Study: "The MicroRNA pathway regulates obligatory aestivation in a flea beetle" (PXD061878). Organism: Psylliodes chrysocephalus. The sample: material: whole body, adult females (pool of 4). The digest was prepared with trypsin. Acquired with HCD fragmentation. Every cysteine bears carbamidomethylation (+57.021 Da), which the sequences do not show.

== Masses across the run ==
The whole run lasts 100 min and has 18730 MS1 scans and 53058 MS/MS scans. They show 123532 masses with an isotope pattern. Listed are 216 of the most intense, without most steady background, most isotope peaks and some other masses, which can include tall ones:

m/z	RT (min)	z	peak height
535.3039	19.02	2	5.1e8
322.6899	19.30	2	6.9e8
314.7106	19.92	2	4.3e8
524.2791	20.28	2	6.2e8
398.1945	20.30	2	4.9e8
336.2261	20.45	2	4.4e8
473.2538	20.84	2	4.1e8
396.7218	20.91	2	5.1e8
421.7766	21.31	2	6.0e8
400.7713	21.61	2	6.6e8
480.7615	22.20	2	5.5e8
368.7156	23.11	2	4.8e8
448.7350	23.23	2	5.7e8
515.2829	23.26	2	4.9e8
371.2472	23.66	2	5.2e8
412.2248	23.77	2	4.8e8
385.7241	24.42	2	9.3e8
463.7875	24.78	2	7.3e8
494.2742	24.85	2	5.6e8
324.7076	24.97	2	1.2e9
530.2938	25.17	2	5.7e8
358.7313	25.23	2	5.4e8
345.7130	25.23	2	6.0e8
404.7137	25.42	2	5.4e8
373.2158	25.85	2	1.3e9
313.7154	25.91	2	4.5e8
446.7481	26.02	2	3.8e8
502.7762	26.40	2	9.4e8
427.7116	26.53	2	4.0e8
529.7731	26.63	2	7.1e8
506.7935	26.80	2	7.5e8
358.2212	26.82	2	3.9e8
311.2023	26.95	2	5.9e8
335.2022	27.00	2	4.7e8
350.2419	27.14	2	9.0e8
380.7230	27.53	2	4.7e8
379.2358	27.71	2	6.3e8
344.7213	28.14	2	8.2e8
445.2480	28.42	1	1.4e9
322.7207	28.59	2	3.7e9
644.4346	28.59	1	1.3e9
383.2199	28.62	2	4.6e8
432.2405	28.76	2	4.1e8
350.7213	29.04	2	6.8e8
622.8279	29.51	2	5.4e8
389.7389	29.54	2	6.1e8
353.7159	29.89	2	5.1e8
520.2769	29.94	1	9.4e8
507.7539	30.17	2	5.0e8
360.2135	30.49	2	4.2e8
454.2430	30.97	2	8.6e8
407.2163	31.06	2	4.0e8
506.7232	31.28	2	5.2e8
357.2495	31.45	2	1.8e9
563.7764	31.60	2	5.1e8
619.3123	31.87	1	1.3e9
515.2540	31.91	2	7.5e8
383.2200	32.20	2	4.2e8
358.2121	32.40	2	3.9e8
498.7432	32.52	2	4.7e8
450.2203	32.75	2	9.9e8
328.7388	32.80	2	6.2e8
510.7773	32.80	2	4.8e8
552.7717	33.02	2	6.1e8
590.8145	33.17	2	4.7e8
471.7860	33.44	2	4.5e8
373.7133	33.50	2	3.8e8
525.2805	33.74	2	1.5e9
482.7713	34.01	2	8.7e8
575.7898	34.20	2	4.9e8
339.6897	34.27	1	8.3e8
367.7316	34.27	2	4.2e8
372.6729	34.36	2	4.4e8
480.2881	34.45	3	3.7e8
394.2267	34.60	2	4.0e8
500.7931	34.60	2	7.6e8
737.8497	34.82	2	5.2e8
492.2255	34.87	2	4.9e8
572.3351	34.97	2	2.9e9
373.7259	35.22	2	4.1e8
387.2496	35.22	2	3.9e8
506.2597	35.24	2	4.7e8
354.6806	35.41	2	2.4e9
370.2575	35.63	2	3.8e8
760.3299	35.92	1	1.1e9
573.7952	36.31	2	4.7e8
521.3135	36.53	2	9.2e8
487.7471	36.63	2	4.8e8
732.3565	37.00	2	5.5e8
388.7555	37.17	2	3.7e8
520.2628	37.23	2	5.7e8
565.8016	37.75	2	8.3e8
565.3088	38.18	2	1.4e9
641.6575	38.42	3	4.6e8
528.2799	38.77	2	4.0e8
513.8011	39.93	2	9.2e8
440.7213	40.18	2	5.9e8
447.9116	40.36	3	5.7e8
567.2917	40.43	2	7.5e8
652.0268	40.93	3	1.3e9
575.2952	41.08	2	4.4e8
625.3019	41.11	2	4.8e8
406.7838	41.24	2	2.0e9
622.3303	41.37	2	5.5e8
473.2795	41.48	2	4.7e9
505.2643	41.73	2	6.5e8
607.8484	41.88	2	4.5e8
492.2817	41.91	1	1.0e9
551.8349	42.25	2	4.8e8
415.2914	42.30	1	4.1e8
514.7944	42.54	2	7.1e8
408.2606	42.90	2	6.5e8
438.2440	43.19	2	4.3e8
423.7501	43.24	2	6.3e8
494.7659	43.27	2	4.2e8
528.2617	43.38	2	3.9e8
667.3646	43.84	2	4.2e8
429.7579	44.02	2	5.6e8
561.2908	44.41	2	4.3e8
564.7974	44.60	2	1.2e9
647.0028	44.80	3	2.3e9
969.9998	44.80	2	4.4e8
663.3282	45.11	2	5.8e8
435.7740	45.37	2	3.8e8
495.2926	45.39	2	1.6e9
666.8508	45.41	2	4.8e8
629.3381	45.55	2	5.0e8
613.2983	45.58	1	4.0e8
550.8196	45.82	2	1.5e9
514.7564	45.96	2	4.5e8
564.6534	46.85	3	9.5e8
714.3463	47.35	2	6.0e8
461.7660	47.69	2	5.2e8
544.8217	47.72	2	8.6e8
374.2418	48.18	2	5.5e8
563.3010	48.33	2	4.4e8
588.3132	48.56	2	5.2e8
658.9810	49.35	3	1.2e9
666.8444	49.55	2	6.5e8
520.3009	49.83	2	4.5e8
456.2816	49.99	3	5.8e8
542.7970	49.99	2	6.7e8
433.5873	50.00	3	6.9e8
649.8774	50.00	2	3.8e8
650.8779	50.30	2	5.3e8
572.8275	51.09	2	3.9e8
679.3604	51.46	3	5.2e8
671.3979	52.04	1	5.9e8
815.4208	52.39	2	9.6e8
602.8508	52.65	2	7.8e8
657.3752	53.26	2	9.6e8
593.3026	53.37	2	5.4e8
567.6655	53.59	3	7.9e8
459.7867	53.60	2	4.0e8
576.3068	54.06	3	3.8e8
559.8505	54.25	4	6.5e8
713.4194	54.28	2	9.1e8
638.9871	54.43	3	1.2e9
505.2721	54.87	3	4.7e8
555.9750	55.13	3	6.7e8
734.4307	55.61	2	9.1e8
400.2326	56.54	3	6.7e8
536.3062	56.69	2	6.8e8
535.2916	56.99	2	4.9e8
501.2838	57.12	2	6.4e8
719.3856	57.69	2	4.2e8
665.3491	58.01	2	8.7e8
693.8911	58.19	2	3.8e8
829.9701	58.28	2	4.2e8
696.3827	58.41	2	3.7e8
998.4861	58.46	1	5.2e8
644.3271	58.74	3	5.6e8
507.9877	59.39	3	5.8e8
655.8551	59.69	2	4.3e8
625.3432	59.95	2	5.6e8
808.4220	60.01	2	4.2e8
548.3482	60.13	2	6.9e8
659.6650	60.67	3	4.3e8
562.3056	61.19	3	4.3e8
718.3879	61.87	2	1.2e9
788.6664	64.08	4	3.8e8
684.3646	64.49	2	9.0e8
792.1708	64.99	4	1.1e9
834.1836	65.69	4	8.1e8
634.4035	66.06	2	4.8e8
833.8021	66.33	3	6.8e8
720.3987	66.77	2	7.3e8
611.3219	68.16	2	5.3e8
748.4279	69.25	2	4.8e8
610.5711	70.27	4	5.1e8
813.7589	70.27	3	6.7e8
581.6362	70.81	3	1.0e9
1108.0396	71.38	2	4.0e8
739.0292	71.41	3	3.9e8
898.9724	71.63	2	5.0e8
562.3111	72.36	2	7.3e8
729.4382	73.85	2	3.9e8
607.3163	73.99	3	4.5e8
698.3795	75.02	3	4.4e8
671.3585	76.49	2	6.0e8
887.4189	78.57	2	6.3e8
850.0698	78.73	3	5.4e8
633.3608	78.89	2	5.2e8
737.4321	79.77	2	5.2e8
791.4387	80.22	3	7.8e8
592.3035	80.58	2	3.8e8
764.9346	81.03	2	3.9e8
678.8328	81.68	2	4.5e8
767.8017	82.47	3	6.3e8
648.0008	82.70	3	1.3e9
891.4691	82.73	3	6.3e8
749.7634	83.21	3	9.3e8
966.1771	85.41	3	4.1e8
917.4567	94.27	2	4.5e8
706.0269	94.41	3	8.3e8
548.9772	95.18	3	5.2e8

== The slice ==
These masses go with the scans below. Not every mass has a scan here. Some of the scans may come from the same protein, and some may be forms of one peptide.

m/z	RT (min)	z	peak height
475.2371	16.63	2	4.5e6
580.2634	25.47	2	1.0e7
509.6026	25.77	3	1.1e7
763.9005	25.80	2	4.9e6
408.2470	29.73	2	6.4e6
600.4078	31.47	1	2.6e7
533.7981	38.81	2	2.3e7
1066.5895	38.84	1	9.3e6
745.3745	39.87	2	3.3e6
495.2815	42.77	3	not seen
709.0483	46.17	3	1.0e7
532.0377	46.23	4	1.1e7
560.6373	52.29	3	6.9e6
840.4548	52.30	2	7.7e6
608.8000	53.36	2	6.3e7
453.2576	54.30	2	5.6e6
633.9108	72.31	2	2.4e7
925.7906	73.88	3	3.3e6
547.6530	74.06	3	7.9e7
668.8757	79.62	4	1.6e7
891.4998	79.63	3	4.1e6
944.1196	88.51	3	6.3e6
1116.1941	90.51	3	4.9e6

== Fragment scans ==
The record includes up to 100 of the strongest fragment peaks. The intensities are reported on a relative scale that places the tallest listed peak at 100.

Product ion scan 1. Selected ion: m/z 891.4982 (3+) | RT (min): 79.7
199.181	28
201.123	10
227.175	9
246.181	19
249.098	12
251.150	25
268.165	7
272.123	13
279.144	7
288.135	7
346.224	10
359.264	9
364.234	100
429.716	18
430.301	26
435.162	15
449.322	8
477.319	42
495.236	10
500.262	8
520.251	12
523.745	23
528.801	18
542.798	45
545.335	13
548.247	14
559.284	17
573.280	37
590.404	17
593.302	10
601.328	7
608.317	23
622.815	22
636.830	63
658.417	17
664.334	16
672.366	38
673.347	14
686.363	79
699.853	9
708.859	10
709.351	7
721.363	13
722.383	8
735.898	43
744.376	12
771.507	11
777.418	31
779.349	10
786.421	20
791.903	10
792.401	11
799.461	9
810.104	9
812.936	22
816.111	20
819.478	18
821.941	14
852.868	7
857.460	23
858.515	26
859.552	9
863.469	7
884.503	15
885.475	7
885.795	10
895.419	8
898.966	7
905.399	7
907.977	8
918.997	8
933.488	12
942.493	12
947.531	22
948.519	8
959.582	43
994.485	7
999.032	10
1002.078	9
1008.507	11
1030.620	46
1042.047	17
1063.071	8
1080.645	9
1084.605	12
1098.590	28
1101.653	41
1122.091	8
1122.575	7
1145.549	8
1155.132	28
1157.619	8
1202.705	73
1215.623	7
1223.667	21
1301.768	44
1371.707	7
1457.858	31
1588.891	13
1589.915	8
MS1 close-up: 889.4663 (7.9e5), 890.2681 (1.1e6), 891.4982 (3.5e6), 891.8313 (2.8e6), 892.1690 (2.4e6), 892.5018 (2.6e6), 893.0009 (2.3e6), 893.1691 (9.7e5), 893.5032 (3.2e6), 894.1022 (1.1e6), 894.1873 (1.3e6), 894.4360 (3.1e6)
Peak labels:
y2	246.181
y3	359.264
y4	430.301
y5	545.335
y6	658.417
y7	771.507
y8	858.515
y9	959.582
y10	1030.620
y11	1101.653
y12	1202.705
y13	1301.768
y15	1457.858
y16	1588.891
y17++	863.469
y20++	1042.047
y21++	1098.590
y22++	1155.132
y23++	1223.667
y23+++	816.111
b2	227.175
b3	364.234
b4	477.319
b5	590.404
b7	819.478
b8	947.531
b9	1084.605
b9++	542.798
b10	1215.623
b10++	608.317
b11++	636.830
b12	1371.707
b12++	686.363
b13++	735.898
b14++	786.421
b15++	821.941
b16++	857.460
b17++	907.977
b21++	1122.091
b22++	1157.619
y18-NH3++	918.997
b3-H2O	346.224
b14-H2O++	777.418
b15-H2O++	812.936
b17-H2O++	898.966
b18-H2O++	942.493
b19-H2O++	999.032
a2	199.181
a4	449.322
int(VT)	201.123
int(IH)	251.150
Likeliest peptide: IIHLLNDQHMGVVTAATSLIDALVK - 0.99
Source protein: AP-2 complex subunit alpha (PSYICH_LOCUS4637, A0A9P0CQT6)

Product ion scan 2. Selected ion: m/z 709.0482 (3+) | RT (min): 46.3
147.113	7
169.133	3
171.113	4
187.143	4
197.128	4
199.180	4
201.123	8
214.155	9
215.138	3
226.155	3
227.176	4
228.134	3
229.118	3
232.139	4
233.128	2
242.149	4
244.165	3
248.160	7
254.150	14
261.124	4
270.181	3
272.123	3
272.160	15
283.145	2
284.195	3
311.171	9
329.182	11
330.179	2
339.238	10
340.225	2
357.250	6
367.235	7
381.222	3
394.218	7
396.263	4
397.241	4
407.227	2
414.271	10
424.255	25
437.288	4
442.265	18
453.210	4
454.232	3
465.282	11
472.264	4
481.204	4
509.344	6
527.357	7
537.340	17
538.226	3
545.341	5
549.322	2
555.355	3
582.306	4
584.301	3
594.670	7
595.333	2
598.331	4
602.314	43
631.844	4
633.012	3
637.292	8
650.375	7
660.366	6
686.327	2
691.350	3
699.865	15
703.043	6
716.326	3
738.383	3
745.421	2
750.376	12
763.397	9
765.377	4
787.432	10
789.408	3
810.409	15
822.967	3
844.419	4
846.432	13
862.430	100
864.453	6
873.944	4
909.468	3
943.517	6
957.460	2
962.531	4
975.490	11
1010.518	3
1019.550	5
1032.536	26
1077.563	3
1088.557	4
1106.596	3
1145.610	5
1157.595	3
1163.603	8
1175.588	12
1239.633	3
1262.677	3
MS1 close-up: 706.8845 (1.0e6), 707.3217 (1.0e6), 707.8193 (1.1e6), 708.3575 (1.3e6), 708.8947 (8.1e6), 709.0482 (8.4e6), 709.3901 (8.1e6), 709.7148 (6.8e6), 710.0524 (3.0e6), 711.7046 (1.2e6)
Peak labels:
y1	147.113
y2	248.160
y5	549.322
y6	650.375
y7	787.432
y7++	394.218
y9	943.517
y9++	472.264
y10	1106.596
y11	1163.603
y11++	582.306
y12	1262.677
y12++	631.844
y16++	822.967
y17+++	594.670
y18+++	633.012
b2	229.118
b4	481.204
b5	538.226
b6	637.292
b7	750.376
b9	962.531
b10	1019.550
b12	1239.633
b14++	738.383
y11-H2O	1145.610
b17-H2O++	873.944
a2	201.123
a4	453.210
prec-H2O+++	703.043
Likeliest peptide: DLDHGVLIVGYGVHTTSITK - 0.99
Source protein: Cysteine proteinase (PSYICH_LOCUS10992, A0A9P0D6J4)
Probably co-isolated: IGTIGIPYPGTEAK (2+, m/z 708.89): b2 171.113, b3 272.160, b5 442.265, y6 602.314, y7 765.377, y8 862.430, y10 1032.536

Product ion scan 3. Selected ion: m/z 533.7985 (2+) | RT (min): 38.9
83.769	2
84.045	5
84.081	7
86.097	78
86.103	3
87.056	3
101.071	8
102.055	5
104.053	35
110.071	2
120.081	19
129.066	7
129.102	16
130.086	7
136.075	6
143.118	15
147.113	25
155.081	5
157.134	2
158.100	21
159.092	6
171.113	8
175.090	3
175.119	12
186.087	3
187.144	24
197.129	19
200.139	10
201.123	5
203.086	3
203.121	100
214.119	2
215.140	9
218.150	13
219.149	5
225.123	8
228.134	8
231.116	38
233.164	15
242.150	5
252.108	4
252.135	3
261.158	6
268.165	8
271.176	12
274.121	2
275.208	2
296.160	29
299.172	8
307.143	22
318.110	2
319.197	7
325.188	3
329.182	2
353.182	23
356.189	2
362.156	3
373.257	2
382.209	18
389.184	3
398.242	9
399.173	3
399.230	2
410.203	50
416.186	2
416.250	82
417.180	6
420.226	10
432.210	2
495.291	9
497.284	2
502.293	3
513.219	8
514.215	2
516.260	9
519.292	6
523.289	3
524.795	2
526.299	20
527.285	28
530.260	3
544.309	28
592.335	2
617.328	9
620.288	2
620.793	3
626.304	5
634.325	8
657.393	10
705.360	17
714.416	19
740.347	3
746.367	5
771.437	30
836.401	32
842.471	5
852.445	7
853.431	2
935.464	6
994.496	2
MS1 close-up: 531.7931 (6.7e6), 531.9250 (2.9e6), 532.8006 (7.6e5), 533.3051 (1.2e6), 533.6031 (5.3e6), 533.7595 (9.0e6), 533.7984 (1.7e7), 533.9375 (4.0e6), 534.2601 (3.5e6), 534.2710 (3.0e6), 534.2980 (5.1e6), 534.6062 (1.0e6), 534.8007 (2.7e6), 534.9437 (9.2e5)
Peak labels:
y1	147.113
y2	218.150
y3	319.197
y4	416.250
y5	544.309
y6	657.393
y7	714.416
y8	771.437
y9	842.471
b2	225.123
b3	296.160
b4	353.182
b5	410.203
b6	523.289
y1-H2O	129.102
y1-NH3	130.086
y2-H2O	200.139
y2-NH3	201.123
y4-H2O	398.242
y5-H2O	526.299
y5-NH3	527.285
b7-NH3	634.325
a1	84.045
a2	197.129
a3	268.165
a4	325.188
a5	382.209
a6	495.291
prec-H2O++	524.795
int(AG)	129.066
int(GI-CO)	143.118
int(GI)	171.113
int(AGG)	186.087
int(GGI)	228.134
int(IQ)	242.150
int(GIQ)	299.172
immonium K-NH3	84.081
immonium L/I	86.097
immonium Q	101.071
Likeliest peptide: [Gln->pyro-Glu]-QLAGGIQPTAK - 0.99
Source protein: Cysteine proteinase (PSYICH_LOCUS10992, A0A9P0D6J4)
Probably co-isolated: MVMADVLCK (2+, m/z 533.76): b2 231.116, y2 307.143, b3 362.156, y3 420.226, y4 519.292, y6 705.360, y7 836.401, y8 935.464

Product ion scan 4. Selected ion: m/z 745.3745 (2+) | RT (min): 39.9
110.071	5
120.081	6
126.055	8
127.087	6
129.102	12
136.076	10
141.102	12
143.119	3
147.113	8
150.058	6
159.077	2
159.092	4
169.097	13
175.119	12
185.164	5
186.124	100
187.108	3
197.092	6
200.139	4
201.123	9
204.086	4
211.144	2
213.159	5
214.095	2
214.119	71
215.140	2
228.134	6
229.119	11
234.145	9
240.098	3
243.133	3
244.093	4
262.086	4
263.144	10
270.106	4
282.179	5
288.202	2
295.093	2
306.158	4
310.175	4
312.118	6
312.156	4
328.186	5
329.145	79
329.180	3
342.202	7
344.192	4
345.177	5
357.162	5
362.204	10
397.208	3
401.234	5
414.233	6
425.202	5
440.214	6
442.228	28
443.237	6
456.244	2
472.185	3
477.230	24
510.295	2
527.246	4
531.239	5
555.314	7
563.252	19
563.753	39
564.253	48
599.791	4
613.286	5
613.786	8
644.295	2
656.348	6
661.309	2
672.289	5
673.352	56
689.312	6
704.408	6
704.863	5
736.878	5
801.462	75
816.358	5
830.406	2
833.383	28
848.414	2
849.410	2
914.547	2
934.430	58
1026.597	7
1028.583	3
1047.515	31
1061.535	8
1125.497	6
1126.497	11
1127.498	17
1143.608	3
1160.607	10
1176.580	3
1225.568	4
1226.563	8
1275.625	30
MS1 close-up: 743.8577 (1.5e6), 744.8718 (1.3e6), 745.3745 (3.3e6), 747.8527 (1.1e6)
Peak labels:
y1	147.113
y2	234.145
y3	362.204
y4	477.230
y6	673.352
y7	833.383
y8	934.430
y9	1047.515
y10	1160.607
y11	1275.625
b2	214.119
b3	329.145
b4	442.228
b5	555.314
y1-H2O	129.102
y3-H2O	344.192
y3-NH3	345.177
y7-NH3	816.358
b2-NH3	197.092
b3-NH3	312.118
b4-NH3	425.202
a2	186.124
a4	414.233
int(DL-CO)	201.123
int(LT)	215.140
int(DL)	229.119
int(DQ)	244.093
int(TC)	262.086
int(PVD)	312.156
int(VDL)	328.186
int(DLL)	342.202
int(CPV)	357.162
int(PVDQ)	440.214
int(CPVD)	472.185
int(PVDQS)	527.246
Likeliest peptide: NVDLLTCPVDQSK picked at isotope +1 - 0.99
Source protein: Cysteine proteinase (PSYICH_LOCUS10992, A0A9P0D6J4)

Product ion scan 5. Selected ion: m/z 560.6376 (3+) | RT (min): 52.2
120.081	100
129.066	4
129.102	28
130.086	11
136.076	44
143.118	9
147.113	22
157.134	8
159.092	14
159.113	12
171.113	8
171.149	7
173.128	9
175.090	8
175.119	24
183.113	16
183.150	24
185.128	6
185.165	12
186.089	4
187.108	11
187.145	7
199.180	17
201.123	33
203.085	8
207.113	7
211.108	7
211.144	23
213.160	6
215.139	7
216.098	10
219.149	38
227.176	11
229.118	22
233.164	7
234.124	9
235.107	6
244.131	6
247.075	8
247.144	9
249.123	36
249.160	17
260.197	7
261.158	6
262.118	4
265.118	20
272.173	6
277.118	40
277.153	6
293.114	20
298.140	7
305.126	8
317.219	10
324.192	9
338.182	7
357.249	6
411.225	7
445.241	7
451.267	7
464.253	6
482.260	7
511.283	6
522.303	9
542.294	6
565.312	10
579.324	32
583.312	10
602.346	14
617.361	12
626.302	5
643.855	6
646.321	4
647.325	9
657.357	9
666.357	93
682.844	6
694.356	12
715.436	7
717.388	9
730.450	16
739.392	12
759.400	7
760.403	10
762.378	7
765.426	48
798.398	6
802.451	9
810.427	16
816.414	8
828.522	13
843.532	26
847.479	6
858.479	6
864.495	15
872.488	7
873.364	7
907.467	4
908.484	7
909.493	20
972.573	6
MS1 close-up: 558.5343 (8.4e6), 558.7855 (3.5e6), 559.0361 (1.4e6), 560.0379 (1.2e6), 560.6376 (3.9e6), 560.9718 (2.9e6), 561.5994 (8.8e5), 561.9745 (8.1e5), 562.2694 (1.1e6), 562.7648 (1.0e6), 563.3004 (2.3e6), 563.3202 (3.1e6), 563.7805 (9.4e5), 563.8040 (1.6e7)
Peak labels:
y1	175.119
y2	338.182
y3	451.267
y4	522.303
y5	579.324
y6	666.357
y7	765.426
y8	864.495
b2	229.118
b8	816.414
y14-H2O++	717.388
b2-H2O	211.108
b3-H2O	324.192
b4-H2O	411.225
b5-H2O	482.260
b6-H2O	583.312
b8-H2O	798.398
a2	201.123
int(SGA)	216.098
int(VSG)	244.131
immonium Y	136.076
Likeliest peptide: EVLSATSQVVSGALYR - 0.99
Source protein: Cysteine proteinase (PSYICH_LOCUS10992, A0A9P0D6J4)

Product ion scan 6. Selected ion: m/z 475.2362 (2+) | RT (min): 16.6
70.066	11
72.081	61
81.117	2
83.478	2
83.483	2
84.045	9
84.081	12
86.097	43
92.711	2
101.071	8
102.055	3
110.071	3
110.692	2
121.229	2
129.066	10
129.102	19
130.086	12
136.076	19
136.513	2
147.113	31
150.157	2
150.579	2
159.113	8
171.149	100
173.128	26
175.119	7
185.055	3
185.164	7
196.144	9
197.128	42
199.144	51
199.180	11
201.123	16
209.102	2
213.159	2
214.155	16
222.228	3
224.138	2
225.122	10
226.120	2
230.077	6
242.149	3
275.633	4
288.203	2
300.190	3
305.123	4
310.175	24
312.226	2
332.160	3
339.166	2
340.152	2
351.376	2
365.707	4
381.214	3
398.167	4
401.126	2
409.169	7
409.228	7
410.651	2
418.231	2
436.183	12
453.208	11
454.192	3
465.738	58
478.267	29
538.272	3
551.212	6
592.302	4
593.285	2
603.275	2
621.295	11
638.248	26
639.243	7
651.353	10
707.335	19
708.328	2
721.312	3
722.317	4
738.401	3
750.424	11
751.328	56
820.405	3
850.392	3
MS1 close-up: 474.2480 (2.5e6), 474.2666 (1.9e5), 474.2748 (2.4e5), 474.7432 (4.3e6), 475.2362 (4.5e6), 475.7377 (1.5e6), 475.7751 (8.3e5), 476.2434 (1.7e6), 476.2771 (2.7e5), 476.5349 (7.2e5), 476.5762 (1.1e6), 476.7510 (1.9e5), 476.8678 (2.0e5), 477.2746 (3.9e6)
Peak labels:
y1	147.113
y3	436.183
y4	551.212
y5	638.248
y6	751.328
y7	850.392
b2	199.144
b3	312.226
y1-H2O	129.102
y1-NH3	130.086
a2	171.149
int(LS-CO)	173.128
int(VL-CO)	185.164
int(LS)	201.123
int(VL)	213.159
int(VLS)	300.190
immonium V	72.081
immonium E-H2O	84.045
immonium K-NH3	84.081
immonium L/I	86.097
immonium E	102.055
Likeliest peptide: VVLSDCEK - 0.99
Source protein: Cysteine proteinase (PSYICH_LOCUS10992, A0A9P0D6J4)

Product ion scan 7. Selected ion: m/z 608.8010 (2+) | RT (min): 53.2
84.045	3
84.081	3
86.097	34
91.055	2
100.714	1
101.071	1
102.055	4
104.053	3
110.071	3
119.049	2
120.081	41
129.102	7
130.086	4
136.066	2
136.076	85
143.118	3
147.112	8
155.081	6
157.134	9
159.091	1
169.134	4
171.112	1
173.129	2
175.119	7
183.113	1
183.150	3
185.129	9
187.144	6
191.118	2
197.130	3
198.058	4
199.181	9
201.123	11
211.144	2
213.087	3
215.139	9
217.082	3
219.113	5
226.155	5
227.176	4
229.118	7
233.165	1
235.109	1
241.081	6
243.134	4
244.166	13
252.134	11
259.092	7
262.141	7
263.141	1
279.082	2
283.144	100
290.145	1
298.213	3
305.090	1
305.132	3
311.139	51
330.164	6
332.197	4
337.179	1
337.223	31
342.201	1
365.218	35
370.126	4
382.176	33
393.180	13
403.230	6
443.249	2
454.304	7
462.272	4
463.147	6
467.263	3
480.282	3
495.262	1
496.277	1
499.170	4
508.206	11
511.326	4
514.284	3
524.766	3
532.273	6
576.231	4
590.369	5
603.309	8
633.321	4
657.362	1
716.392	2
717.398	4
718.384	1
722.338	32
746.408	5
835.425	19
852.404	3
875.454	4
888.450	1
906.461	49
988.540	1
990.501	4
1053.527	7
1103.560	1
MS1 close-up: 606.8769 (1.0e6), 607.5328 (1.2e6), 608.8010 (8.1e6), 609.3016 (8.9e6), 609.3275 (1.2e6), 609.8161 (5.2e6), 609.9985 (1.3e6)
Peak labels:
y1	147.112
y2	262.141
y3	393.180
y4	508.206
y5++	305.132
y6	722.338
y7	835.425
y8	906.461
y9	1053.527
b2	311.139
b3	382.176
b4	495.262
y1-H2O	129.102
y1-NH3	130.086
y8-H2O	888.450
a2	283.144
a4	467.263
int(AI-CO)	157.134
int(AI)	185.129
int(IT-CO)	187.144
int(FA-CO)	191.118
int(IT-H2O)	197.130
int(II-CO)	199.181
int(IT)	215.139
int(TD)	217.082
int(FA)	219.113
int(II)	227.176
int(AII)	298.213
int(ITD)	330.164
int(FAI)	332.197
int(IITD)	443.249
int(TDMD)	463.147
immonium K-NH3	84.081
immonium L/I	86.097
immonium M	104.053
immonium F	120.081
immonium Y	136.076
Likeliest peptide: YFAIITDMDK - 0.99
Source protein: Tropomyosin (PSYICH_LOCUS13360, A0A9P0GJV2)

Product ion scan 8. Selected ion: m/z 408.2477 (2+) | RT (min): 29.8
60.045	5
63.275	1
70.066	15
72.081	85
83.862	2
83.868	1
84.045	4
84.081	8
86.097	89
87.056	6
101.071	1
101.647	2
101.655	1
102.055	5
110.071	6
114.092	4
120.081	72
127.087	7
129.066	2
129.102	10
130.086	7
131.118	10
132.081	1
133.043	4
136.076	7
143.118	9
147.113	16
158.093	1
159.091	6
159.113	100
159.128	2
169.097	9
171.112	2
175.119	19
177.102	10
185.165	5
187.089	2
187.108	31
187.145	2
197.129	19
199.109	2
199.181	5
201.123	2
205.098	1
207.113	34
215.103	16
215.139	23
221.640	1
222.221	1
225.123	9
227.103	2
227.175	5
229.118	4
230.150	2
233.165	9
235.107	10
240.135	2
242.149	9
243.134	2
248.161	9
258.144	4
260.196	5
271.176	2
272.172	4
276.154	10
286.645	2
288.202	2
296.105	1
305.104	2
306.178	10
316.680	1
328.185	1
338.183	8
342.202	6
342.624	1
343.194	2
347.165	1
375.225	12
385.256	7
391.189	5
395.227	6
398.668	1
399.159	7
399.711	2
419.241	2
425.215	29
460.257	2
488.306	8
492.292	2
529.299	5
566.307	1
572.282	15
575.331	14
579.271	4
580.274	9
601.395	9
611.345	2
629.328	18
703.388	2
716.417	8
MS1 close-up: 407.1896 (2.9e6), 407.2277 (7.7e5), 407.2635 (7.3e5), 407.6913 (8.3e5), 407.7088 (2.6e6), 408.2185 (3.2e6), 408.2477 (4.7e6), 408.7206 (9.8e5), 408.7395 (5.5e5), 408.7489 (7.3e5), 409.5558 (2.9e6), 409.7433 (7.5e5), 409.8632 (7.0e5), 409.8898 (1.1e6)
Peak labels:
y1	147.113
y2	276.154
y3	375.225
y4	488.306
y5	601.395
y6	716.417
b2	215.103
b3	328.185
y1-H2O	129.102
y1-NH3	130.086
y2-H2O	258.144
a2	187.108
int(DLL)	342.202
immonium V	72.081
immonium E-H2O	84.045
immonium K-NH3	84.081
immonium L/I	86.097
immonium E	102.055
Likeliest peptide: VDLLVEK - 0.99
Source protein: Cysteine proteinase (PSYICH_LOCUS10992, A0A9P0D6J4)

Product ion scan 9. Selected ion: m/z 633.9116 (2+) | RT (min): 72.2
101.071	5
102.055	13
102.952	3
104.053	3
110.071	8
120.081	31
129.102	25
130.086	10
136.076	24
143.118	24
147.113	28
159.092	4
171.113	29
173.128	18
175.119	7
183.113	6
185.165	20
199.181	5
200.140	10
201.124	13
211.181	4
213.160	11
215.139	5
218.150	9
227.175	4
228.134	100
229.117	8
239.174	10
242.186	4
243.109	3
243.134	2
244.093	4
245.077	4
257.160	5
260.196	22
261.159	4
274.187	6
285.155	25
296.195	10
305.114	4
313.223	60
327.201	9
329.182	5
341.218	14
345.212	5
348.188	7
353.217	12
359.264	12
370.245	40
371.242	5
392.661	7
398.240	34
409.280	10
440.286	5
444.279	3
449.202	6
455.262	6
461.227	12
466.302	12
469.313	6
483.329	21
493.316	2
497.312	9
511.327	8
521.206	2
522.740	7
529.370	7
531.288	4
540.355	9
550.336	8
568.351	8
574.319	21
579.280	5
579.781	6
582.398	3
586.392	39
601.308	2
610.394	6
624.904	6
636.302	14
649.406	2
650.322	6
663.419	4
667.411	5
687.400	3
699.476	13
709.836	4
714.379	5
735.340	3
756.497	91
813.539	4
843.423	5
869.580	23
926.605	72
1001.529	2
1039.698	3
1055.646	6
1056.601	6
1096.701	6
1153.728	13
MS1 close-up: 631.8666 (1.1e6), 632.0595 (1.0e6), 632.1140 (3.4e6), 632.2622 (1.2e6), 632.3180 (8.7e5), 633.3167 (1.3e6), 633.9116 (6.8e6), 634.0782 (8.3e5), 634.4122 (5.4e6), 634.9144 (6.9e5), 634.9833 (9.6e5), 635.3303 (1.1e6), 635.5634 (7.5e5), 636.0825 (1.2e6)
Peak labels:
y1	147.113
y2	261.159
y8	926.605
y10	1153.728
b2	228.134
b3	341.218
b4	469.313
b5	582.398
y1-H2O	129.102
y1-NH3	130.086
y6-H2O	667.411
a2	200.140
a3	313.223
prec-H2O++	624.904
int(TIN)	329.182
Likeliest peptide: INIKLPLTINK - 0.75
Source protein: AP-2 complex subunit alpha (PSYICH_LOCUS4637, A0A9P0CQT6), if the peptide is right

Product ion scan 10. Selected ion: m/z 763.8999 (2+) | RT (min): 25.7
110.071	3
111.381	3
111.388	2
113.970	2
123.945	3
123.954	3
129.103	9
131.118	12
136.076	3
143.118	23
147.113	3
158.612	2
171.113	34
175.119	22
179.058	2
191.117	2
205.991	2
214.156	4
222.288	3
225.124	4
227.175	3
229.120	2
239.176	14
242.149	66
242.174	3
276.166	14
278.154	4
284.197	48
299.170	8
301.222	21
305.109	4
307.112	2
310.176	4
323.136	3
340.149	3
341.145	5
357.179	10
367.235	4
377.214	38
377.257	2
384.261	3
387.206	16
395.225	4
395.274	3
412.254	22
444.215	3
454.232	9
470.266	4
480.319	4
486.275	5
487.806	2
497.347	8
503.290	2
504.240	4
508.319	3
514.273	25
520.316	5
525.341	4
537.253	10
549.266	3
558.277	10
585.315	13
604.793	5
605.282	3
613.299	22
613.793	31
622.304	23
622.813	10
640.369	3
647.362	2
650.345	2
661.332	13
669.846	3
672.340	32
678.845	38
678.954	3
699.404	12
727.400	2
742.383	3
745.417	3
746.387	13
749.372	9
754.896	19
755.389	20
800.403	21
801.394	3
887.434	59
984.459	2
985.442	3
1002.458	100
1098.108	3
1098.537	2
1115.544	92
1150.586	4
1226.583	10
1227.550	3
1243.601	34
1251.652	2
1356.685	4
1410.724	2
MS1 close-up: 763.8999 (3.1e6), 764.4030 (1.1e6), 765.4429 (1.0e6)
Peak labels:
y1	175.119
y2	276.166
y3	377.214
y4	514.273
y5	585.315
y6	672.340
y7	800.403
y8	887.434
y8++	444.215
y9	1002.458
y10	1115.544
y10++	558.277
y11	1243.601
y11++	622.304
y12	1356.685
y12++	678.845
b2	171.113
b3	284.197
b4	412.254
b5	525.341
b6	640.369
b7	727.400
b11	1150.586
y9-H2O	984.459
y9-NH3	985.442
y10-H2O++	549.266
y11-NH3	1226.583
y11-H2O++	613.299
y11-NH3++	613.793
y12-H2O++	669.846
b4-NH3	395.225
b5-NH3	508.319
a2	143.118
a4	384.261
a5	497.347
a7	699.404
prec-H2O++	754.896
prec-NH3++	755.389
int(LQ-CO)	214.156
int(LL)	227.175
int(LD)	229.120
int(LQ)	242.149
int(QLD)	357.179
immonium H	110.071
Likeliest peptide: GLLQLDSQSAHTTR - 0.99
Source protein: Cysteine proteinase (PSYICH_LOCUS10992, A0A9P0D6J4)

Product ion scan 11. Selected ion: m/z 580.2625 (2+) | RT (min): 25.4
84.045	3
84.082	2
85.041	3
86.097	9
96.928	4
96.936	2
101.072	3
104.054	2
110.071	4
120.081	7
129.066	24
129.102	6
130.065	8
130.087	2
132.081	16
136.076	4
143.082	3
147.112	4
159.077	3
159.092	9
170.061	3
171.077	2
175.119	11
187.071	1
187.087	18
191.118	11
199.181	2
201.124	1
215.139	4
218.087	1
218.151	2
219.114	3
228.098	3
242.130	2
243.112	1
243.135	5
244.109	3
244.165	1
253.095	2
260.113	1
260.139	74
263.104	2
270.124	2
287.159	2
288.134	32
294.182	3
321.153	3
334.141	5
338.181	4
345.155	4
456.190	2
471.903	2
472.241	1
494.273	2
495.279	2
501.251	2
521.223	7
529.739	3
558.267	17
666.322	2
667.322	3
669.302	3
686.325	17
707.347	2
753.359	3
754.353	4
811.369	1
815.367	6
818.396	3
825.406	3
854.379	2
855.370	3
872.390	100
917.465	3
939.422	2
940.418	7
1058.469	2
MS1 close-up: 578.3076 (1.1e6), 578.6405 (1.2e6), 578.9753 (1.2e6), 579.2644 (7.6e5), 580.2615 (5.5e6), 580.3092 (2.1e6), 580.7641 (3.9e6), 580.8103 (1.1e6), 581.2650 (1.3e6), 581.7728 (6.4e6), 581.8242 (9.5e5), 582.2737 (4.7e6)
Peak labels:
y1	175.119
y2	338.181
y4	558.267
y5	686.325
y6	815.367
y7	872.390
y8	1058.469
y8++	529.739
b2	288.134
b3	345.155
y2-NH3	321.153
y5-NH3	669.302
y7-H2O	854.379
y7-NH3	855.370
y8-NH3++	521.223
b2-H2O	270.124
b4-H2O	456.190
a2	260.139
int(GE-CO)	159.077
int(GE)	187.071
int(WG)	244.109
immonium E-H2O	84.045
immonium Q	101.072
immonium Y	136.076
immonium W	159.092
Likeliest peptide: TWGEQGYYR - 0.99
Source protein: Cysteine proteinase (PSYICH_LOCUS10992, A0A9P0D6J4)

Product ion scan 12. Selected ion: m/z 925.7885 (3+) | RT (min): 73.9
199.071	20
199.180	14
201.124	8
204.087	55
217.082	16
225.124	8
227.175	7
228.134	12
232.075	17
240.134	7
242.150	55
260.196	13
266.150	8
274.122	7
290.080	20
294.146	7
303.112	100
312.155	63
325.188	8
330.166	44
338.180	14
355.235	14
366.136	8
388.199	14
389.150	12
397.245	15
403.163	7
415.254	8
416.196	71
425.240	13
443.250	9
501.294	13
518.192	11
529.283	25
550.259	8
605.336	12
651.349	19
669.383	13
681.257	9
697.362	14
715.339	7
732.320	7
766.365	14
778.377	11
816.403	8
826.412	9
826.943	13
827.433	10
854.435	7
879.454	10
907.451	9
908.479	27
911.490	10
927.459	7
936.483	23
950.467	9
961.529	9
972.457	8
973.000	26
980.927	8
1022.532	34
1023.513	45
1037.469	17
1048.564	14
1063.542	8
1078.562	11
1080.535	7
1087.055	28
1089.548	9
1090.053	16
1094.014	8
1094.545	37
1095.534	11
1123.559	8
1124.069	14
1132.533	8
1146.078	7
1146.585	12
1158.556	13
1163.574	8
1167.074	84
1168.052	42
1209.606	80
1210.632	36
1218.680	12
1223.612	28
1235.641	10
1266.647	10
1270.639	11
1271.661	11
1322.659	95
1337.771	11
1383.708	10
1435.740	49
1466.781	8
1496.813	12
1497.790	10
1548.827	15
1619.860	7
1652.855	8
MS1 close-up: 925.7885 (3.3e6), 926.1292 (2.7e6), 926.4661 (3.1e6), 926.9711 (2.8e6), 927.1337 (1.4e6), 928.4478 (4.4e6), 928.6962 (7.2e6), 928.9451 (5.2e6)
Peak labels:
y2	260.196
y10++	605.336
y11	1337.771
y11++	669.383
y12	1466.781
y13++	826.943
y14++	908.479
y15++	973.000
y16++	1022.532
y17++	1087.055
y18++	1167.074
y19++	1223.612
b2	217.082
b3	330.166
b4	443.250
b6	732.320
y18-NH3++	1158.556
b2-H2O	199.071
b3-H2O	312.155
b4-H2O	425.240
a4	415.254
int(CEV)	389.150
int(ICE)	403.163
int(CEVE)	518.192
Likeliest peptide: ESLICEVEYWEKPWEHSSLIIK - 0.90
Source protein: Cysteine proteinase (PSYICH_LOCUS10992, A0A9P0D6J4)

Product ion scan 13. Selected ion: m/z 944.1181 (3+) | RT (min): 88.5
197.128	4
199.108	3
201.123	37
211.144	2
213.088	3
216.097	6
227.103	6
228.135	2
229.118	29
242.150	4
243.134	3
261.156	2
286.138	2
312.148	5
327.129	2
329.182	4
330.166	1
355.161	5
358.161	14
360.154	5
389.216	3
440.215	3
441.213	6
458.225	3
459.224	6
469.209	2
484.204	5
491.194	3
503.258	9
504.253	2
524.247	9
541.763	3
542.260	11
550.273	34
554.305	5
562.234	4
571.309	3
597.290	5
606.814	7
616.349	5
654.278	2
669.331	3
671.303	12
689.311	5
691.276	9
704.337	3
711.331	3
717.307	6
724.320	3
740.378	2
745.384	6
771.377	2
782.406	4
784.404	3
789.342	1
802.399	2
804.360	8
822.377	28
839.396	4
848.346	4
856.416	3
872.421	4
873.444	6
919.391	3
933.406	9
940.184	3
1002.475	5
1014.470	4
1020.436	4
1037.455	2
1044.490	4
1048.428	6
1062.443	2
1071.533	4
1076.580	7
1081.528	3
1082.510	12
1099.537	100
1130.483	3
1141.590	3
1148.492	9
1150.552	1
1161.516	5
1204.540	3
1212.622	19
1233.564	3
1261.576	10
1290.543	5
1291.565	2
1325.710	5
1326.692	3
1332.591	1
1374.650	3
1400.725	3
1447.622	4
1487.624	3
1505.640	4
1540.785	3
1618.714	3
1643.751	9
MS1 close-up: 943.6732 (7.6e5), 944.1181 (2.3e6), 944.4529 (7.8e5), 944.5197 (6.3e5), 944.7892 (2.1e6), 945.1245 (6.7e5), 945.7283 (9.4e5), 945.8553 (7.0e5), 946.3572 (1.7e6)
Peak labels:
y2	261.156
y3	389.216
y4	503.258
y5	616.349
y6	745.384
y7	873.444
y8	1002.475
y9	1099.537
y9++	550.273
y10	1212.622
y10++	606.814
y11	1325.710
y13	1540.785
b2	229.118
b3	358.161
b6	717.307
b7	848.346
b8	919.391
b9	1048.428
b10	1161.516
b11	1290.543
b13	1505.640
b14	1618.714
y7-NH3	856.416
y9-H2O	1081.528
y9-NH3	1082.510
y9-NH3++	541.763
b13-H2O	1487.624
a2	201.123
a3	330.166
a6	689.311
a9	1020.436
int(EP-CO)	199.108
int(IP)	211.144
int(PD)	213.088
int(SQ)	216.097
int(EP)	227.103
int(LN)	228.135
int(QI)	242.150
int(LE)	243.134
int(SQI)	329.182
int(PEQ)	355.161
int(PDF)	360.154
int(LESQ)	458.225
int(PEQE)	484.204
int(PDFM)	491.194
int(PDFMA)	562.234
int(PEQEL)	597.290
int(PDFMAE)	691.276
int(PEQELN)	711.331
Likeliest peptide: DLEPDFMAELESQIIPEQELNQNK - 0.99
Source protein: Cysteine proteinase (PSYICH_LOCUS10992, A0A9P0D6J4)

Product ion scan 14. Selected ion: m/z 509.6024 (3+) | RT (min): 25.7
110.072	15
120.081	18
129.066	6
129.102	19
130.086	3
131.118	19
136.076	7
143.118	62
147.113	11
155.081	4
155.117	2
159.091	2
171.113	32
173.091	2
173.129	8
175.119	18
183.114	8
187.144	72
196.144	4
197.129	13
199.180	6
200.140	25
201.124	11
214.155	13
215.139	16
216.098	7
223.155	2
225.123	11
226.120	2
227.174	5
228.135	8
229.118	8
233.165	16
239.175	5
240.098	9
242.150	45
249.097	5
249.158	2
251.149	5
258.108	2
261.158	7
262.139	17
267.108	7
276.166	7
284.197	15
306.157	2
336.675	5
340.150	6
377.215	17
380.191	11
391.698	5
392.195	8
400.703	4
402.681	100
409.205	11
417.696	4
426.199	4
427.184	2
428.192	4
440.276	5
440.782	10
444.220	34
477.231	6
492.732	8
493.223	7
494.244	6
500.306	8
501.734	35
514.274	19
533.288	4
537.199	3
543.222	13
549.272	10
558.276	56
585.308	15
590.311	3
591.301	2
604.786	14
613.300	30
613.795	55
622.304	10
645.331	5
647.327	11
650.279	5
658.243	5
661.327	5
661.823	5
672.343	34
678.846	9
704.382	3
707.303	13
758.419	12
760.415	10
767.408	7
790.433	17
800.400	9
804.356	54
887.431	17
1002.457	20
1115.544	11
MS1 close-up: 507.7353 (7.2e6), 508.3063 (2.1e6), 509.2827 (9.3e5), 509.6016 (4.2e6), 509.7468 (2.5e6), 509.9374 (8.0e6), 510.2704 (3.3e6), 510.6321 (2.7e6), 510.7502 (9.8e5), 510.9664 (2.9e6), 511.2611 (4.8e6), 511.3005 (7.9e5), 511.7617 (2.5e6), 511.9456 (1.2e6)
Same neutral mass as scan 10, in a different charge state and at about the same time. Recurring here: scan 10's y7, y8, y8++, y9, y10, y10++, y11++ and y12++.
Peak labels:
y1	175.119
y2	276.166
y3	377.215
y4	514.274
y5	585.308
y6	672.343
y6++	336.675
y7	800.400
y7++	400.703
y8	887.431
y8++	444.220
y9	1002.457
y9++	501.734
y10	1115.544
y10++	558.276
y11++	622.304
y12++	678.846
b2	171.113
b3	284.197
y7-H2O++	391.698
y7-NH3++	392.195
y9-H2O++	492.732
y9-NH3++	493.223
y10-H2O++	549.272
y11-H2O++	613.300
y11-NH3++	613.795
a2	143.118
int(LL-CO)	199.180
int(LD-CO)	201.124
int(LQ-CO)	214.155
int(SQ)	216.098
int(LL)	227.174
int(LD)	229.118
int(LQ)	242.150
immonium H	110.072
Likeliest peptide: GLLQLDSQSAHTTR - 0.99
Source protein: Cysteine proteinase (PSYICH_LOCUS10992, A0A9P0D6J4)

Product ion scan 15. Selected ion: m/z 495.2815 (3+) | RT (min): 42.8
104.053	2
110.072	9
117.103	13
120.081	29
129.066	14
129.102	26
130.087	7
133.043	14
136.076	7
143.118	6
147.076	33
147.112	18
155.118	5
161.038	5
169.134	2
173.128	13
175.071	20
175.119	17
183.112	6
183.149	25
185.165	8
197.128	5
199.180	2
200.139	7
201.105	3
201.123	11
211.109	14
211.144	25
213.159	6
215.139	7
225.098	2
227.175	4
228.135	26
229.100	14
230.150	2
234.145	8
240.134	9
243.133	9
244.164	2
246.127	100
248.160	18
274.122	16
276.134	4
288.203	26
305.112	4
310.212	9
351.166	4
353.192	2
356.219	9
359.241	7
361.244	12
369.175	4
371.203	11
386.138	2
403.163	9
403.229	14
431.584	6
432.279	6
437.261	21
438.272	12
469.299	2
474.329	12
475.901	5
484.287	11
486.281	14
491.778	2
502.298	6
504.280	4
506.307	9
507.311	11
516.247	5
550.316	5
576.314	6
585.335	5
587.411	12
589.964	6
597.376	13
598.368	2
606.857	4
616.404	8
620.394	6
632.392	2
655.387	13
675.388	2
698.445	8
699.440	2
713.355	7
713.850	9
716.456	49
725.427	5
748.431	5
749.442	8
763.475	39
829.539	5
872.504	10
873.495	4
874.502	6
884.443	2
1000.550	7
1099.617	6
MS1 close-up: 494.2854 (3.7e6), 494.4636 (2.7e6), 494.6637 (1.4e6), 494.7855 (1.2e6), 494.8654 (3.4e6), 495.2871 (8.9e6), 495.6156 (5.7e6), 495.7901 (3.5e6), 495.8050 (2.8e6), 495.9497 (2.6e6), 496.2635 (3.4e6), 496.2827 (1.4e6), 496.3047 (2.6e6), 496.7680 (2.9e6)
Peak labels:
y1	147.112
y2	234.145
y3	371.203
y4	484.287
y5	597.376
y6	725.427
y7	872.504
y9	1099.617
y9++	550.316
y10++	606.857
y11++	655.387
y11+++	437.261
b2	175.071
b9	1000.550
y1-H2O	129.102
y1-NH3	130.087
y3-H2O	353.192
y8-H2O++	491.778
a2	147.076
int(PLV)	310.212
int(PLVQ)	438.272
int(FQLL)	502.298
int(PLVQF)	585.335
immonium H	110.072
immonium F	120.081
Likeliest peptide: SSPLVQFQLLHSK - 0.99
Source protein: AP-2 complex subunit alpha (PSYICH_LOCUS4637, A0A9P0CQT6)
Probably co-isolated: CIEILLTK (2+, m/z 495.29): y2 248.160, b2 274.122, y3 361.244, b3 403.163, y4 474.329, b4 516.247, y5 587.411, y6 716.456, y7 829.539

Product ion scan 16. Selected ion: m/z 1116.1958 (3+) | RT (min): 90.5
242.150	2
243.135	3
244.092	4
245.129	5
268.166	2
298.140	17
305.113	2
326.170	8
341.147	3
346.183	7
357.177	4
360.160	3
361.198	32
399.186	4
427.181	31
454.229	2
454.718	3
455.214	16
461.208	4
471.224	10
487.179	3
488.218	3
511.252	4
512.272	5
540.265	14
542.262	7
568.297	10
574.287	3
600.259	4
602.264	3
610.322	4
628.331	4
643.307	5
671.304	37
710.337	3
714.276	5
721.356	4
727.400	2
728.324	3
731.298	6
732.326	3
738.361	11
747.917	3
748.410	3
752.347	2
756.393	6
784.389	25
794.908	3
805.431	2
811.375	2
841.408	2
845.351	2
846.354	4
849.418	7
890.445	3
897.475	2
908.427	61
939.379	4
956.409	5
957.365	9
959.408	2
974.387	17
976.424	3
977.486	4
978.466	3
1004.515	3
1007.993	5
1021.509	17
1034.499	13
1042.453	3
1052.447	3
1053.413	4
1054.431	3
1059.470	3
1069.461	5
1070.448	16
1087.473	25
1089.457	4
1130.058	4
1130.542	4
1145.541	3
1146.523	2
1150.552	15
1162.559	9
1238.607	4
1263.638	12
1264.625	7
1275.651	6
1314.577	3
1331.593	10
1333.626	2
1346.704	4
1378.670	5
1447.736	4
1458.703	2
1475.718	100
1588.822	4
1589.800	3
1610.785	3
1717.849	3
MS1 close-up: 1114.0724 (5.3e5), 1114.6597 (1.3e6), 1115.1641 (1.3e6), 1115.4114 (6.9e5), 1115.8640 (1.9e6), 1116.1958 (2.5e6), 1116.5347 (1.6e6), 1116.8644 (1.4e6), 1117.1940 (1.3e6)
Peak labels:
y2	361.198
y6	811.375
y7	908.427
y7++	454.718
y8	1021.509
y9	1150.552
y10	1263.638
y11	1378.670
y12	1475.718
y12++	738.361
y13++	794.908
y14	1717.849
y17++	1007.993
y19++	1130.058
b3	360.160
b4	488.218
b5	602.264
b6	731.298
b7	845.351
b8	974.387
b9	1087.473
b11	1331.593
y12-NH3	1458.703
b6-NH3	714.276
b8-NH3	957.365
b9-H2O	1069.461
b9-NH3	1070.448
b11-NH3	1314.577
int(LQ)	242.150
int(EI)	243.135
int(NE)	244.092
int(PF)	245.129
int(PEA)	298.140
int(IPD)	326.170
int(DLQ)	357.177
int(PEAE)	427.181
int(NEIP)	454.229
int(EIPD)	455.214
int(DLQN)	471.224
int(NENE)	487.179
int(PEAEI)	540.265
int(PFPEA)	542.262
int(PDIEL)	568.297
int(PFPEAE)	671.304
b7 isotope	846.354
Likeliest peptide: MDLQNENEIPFPEAEIPDIELPTSFDWR picked at isotope +1 - 0.99
Source protein: Cysteine proteinase (PSYICH_LOCUS10992, A0A9P0D6J4)

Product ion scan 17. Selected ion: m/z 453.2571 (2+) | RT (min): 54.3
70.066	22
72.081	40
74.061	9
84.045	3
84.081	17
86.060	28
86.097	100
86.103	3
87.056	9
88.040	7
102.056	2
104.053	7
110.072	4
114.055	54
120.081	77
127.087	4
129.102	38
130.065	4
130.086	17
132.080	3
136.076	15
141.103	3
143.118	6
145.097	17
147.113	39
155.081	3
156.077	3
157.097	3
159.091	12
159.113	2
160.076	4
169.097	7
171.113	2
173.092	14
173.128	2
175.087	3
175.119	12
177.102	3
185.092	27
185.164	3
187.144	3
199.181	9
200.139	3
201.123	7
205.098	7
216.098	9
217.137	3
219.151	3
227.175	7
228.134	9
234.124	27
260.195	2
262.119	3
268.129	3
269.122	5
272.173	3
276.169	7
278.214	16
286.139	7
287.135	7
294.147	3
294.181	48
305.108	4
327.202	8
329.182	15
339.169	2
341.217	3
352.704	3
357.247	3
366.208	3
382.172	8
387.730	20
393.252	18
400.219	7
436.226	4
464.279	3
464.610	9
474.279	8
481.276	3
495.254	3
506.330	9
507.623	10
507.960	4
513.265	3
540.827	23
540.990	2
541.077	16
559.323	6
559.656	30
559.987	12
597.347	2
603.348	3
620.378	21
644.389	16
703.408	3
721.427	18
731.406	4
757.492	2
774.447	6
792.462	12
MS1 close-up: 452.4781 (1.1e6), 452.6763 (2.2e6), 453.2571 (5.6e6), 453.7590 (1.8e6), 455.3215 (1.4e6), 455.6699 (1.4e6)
Peak labels:
y1	147.113
y2	294.181
y3	393.252
y4	506.330
y5	620.378
y6	721.427
y7	792.462
b1	114.055
b2	185.092
b3	286.139
b5	513.265
y1-H2O	129.102
y1-NH3	130.086
y2-H2O	276.169
y5-NH3	603.348
y6-H2O	703.408
y6-NH3++	352.704
y7-H2O	774.447
y7-H2O++	387.730
b3-H2O	268.129
b4-H2O	382.172
b5-H2O	495.254
a1	86.060
a2	157.097
int(AT-CO)	145.097
int(AT-H2O)	155.081
int(AT)	173.092
int(NL-CO)	200.139
int(TN)	216.098
int(NL)	228.134
int(ATN-H2O)	269.122
int(ATN)	287.135
int(NLV)	327.202
int(TNL)	329.182
int(ATNL)	400.219
immonium V	72.081
immonium T	74.061
immonium K-NH3	84.081
immonium L/I	86.097
immonium N	87.056
immonium F	120.081
Likeliest peptide: [Acetyl]-AATNLVFK - 0.99
Source protein: Optineurin (PSYICH_LOCUS9720, A0A9P0CX90)

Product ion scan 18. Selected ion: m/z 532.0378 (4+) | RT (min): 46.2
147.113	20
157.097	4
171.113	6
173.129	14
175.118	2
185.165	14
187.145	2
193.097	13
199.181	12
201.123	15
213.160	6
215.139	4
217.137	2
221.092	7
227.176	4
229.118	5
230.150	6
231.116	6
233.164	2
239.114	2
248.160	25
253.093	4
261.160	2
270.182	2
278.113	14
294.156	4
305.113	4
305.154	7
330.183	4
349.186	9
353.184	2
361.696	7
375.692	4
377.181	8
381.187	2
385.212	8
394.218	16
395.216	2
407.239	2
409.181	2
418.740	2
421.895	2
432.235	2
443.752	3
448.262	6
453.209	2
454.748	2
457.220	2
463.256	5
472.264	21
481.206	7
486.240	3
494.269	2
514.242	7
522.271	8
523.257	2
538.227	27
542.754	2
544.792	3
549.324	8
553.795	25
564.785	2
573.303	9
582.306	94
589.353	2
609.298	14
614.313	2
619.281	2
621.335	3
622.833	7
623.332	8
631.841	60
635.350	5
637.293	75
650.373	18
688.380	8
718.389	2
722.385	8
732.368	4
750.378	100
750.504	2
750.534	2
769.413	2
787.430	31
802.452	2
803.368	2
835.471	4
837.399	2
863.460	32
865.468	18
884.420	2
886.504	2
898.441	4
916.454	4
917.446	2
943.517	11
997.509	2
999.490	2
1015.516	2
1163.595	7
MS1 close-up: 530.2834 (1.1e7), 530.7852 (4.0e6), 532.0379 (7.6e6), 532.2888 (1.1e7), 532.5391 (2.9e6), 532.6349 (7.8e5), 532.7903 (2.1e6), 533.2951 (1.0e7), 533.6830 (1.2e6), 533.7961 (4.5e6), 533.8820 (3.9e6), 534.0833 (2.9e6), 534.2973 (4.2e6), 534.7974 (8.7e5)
Same neutral mass as scan 2, in a different charge state and at about the same time. Recurring here: scan 2's y6, y7, y7++, y9, y9++, y11, y11++ and y12++.
Peak labels:
y1	147.113
y2	248.160
y5	549.324
y6	650.373
y7	787.430
y7++	394.218
y8	886.504
y8++	443.752
y9	943.517
y9++	472.264
y10++	553.795
y11	1163.595
y11++	582.306
y12++	631.841
y13++	688.380
b2	229.118
b4	481.206
b5	538.227
b6	637.293
b7	750.378
b7++	375.692
b8	863.460
b8++	432.235
y2-H2O	230.150
y7-H2O	769.413
y7-H2O++	385.212
y9-H2O++	463.256
y10-H2O++	544.792
y11-H2O++	573.303
y12-H2O++	622.833
y12-NH3++	623.332
b6-H2O	619.281
b7-H2O	732.368
a2	201.123
a4	453.209
a6	609.298
a7	722.385
a8	835.471
int(GV)	157.097
int(VL-CO)	185.165
int(IT-CO)	187.145
int(GY-CO)	193.097
int(LI-CO)	199.181
int(VL)	213.160
int(IT)	215.139
int(GY)	221.092
int(LI)	227.176
int(HT)	239.114
int(DH)	253.093
int(GVL)	270.182
int(GYG)	278.113
int(HGV)	294.156
int(VGYG)	377.181
int(HGVL)	407.239
int(DHGV)	409.181
int(YGVH)	457.220
Likeliest peptide: DLDHGVLIVGYGVHTTSITK - 0.99
Source protein: Cysteine proteinase (PSYICH_LOCUS10992, A0A9P0D6J4)

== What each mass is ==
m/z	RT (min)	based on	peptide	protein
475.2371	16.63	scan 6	VVLSDCEK	Cysteine proteinase (A0A9P0D6J4)
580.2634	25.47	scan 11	TWGEQGYYR	Cysteine proteinase (A0A9P0D6J4)
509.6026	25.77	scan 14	GLLQLDSQSAHTTR	Cysteine proteinase (A0A9P0D6J4)
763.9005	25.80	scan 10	GLLQLDSQSAHTTR	Cysteine proteinase (A0A9P0D6J4)
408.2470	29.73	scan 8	VDLLVEK	Cysteine proteinase (A0A9P0D6J4)
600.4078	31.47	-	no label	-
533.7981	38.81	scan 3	[Gln->pyro-Glu]-QLAGGIQPTAK	Cysteine proteinase (A0A9P0D6J4)
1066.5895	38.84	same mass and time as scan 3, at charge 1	[Gln->pyro-Glu]-QLAGGIQPTAK	Cysteine proteinase (A0A9P0D6J4)
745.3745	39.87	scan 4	NVDLLTCPVDQSK picked at isotope +1	Cysteine proteinase (A0A9P0D6J4)
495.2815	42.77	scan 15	SSPLVQFQLLHSK	AP-2 complex subunit alpha (A0A9P0CQT6)
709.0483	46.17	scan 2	DLDHGVLIVGYGVHTTSITK	Cysteine proteinase (A0A9P0D6J4)
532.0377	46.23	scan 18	DLDHGVLIVGYGVHTTSITK	Cysteine proteinase (A0A9P0D6J4)
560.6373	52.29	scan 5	EVLSATSQVVSGALYR	Cysteine proteinase (A0A9P0D6J4)
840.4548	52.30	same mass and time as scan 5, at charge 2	EVLSATSQVVSGALYR	Cysteine proteinase (A0A9P0D6J4)
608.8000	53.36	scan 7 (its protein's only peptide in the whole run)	YFAIITDMDK	Tropomyosin (A0A9P0GJV2) (rests on one peptide)
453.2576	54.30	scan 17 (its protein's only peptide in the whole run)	[Acetyl]-AATNLVFK	Optineurin (A0A9P0CX90) (rests on one peptide)
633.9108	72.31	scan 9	INIKLPLTINK (uncertain)	AP-2 complex subunit alpha (A0A9P0CQT6), if the peptide is right
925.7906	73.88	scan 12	ESLICEVEYWEKPWEHSSLIIK	Cysteine proteinase (A0A9P0D6J4)
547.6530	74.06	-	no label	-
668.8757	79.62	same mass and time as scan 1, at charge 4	IIHLLNDQHMGVVTAATSLIDALVK	AP-2 complex subunit alpha (A0A9P0CQT6)
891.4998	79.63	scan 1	IIHLLNDQHMGVVTAATSLIDALVK	AP-2 complex subunit alpha (A0A9P0CQT6)
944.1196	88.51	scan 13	DLEPDFMAELESQIIPEQELNQNK	Cysteine proteinase (A0A9P0D6J4)
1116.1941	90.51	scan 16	MDLQNENEIPFPEAEIPDIELPTSFDWR picked at isotope +1	Cysteine proteinase (A0A9P0D6J4)

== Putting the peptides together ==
- Scans 1 and 15: 2 peptides of AP-2 complex subunit alpha (PSYICH_LOCUS4637, A0A9P0CQT6). These scans cover residues 191-215 and 517-529 of its 965 residues. Scan 9 may belong here too.
- Scans 2, 3, 4, 5, 6, 8, 10, 11, 12, 13, 14, 16 and 18: 11 peptides of Cysteine proteinase (PSYICH_LOCUS10992, A0A9P0D6J4). These scans cover residues 219-253, 278-301, 462-468, 503-513, 525-538, 543-558, 563-570, 700-727, 877-896 and 911-919 of its 939 residues.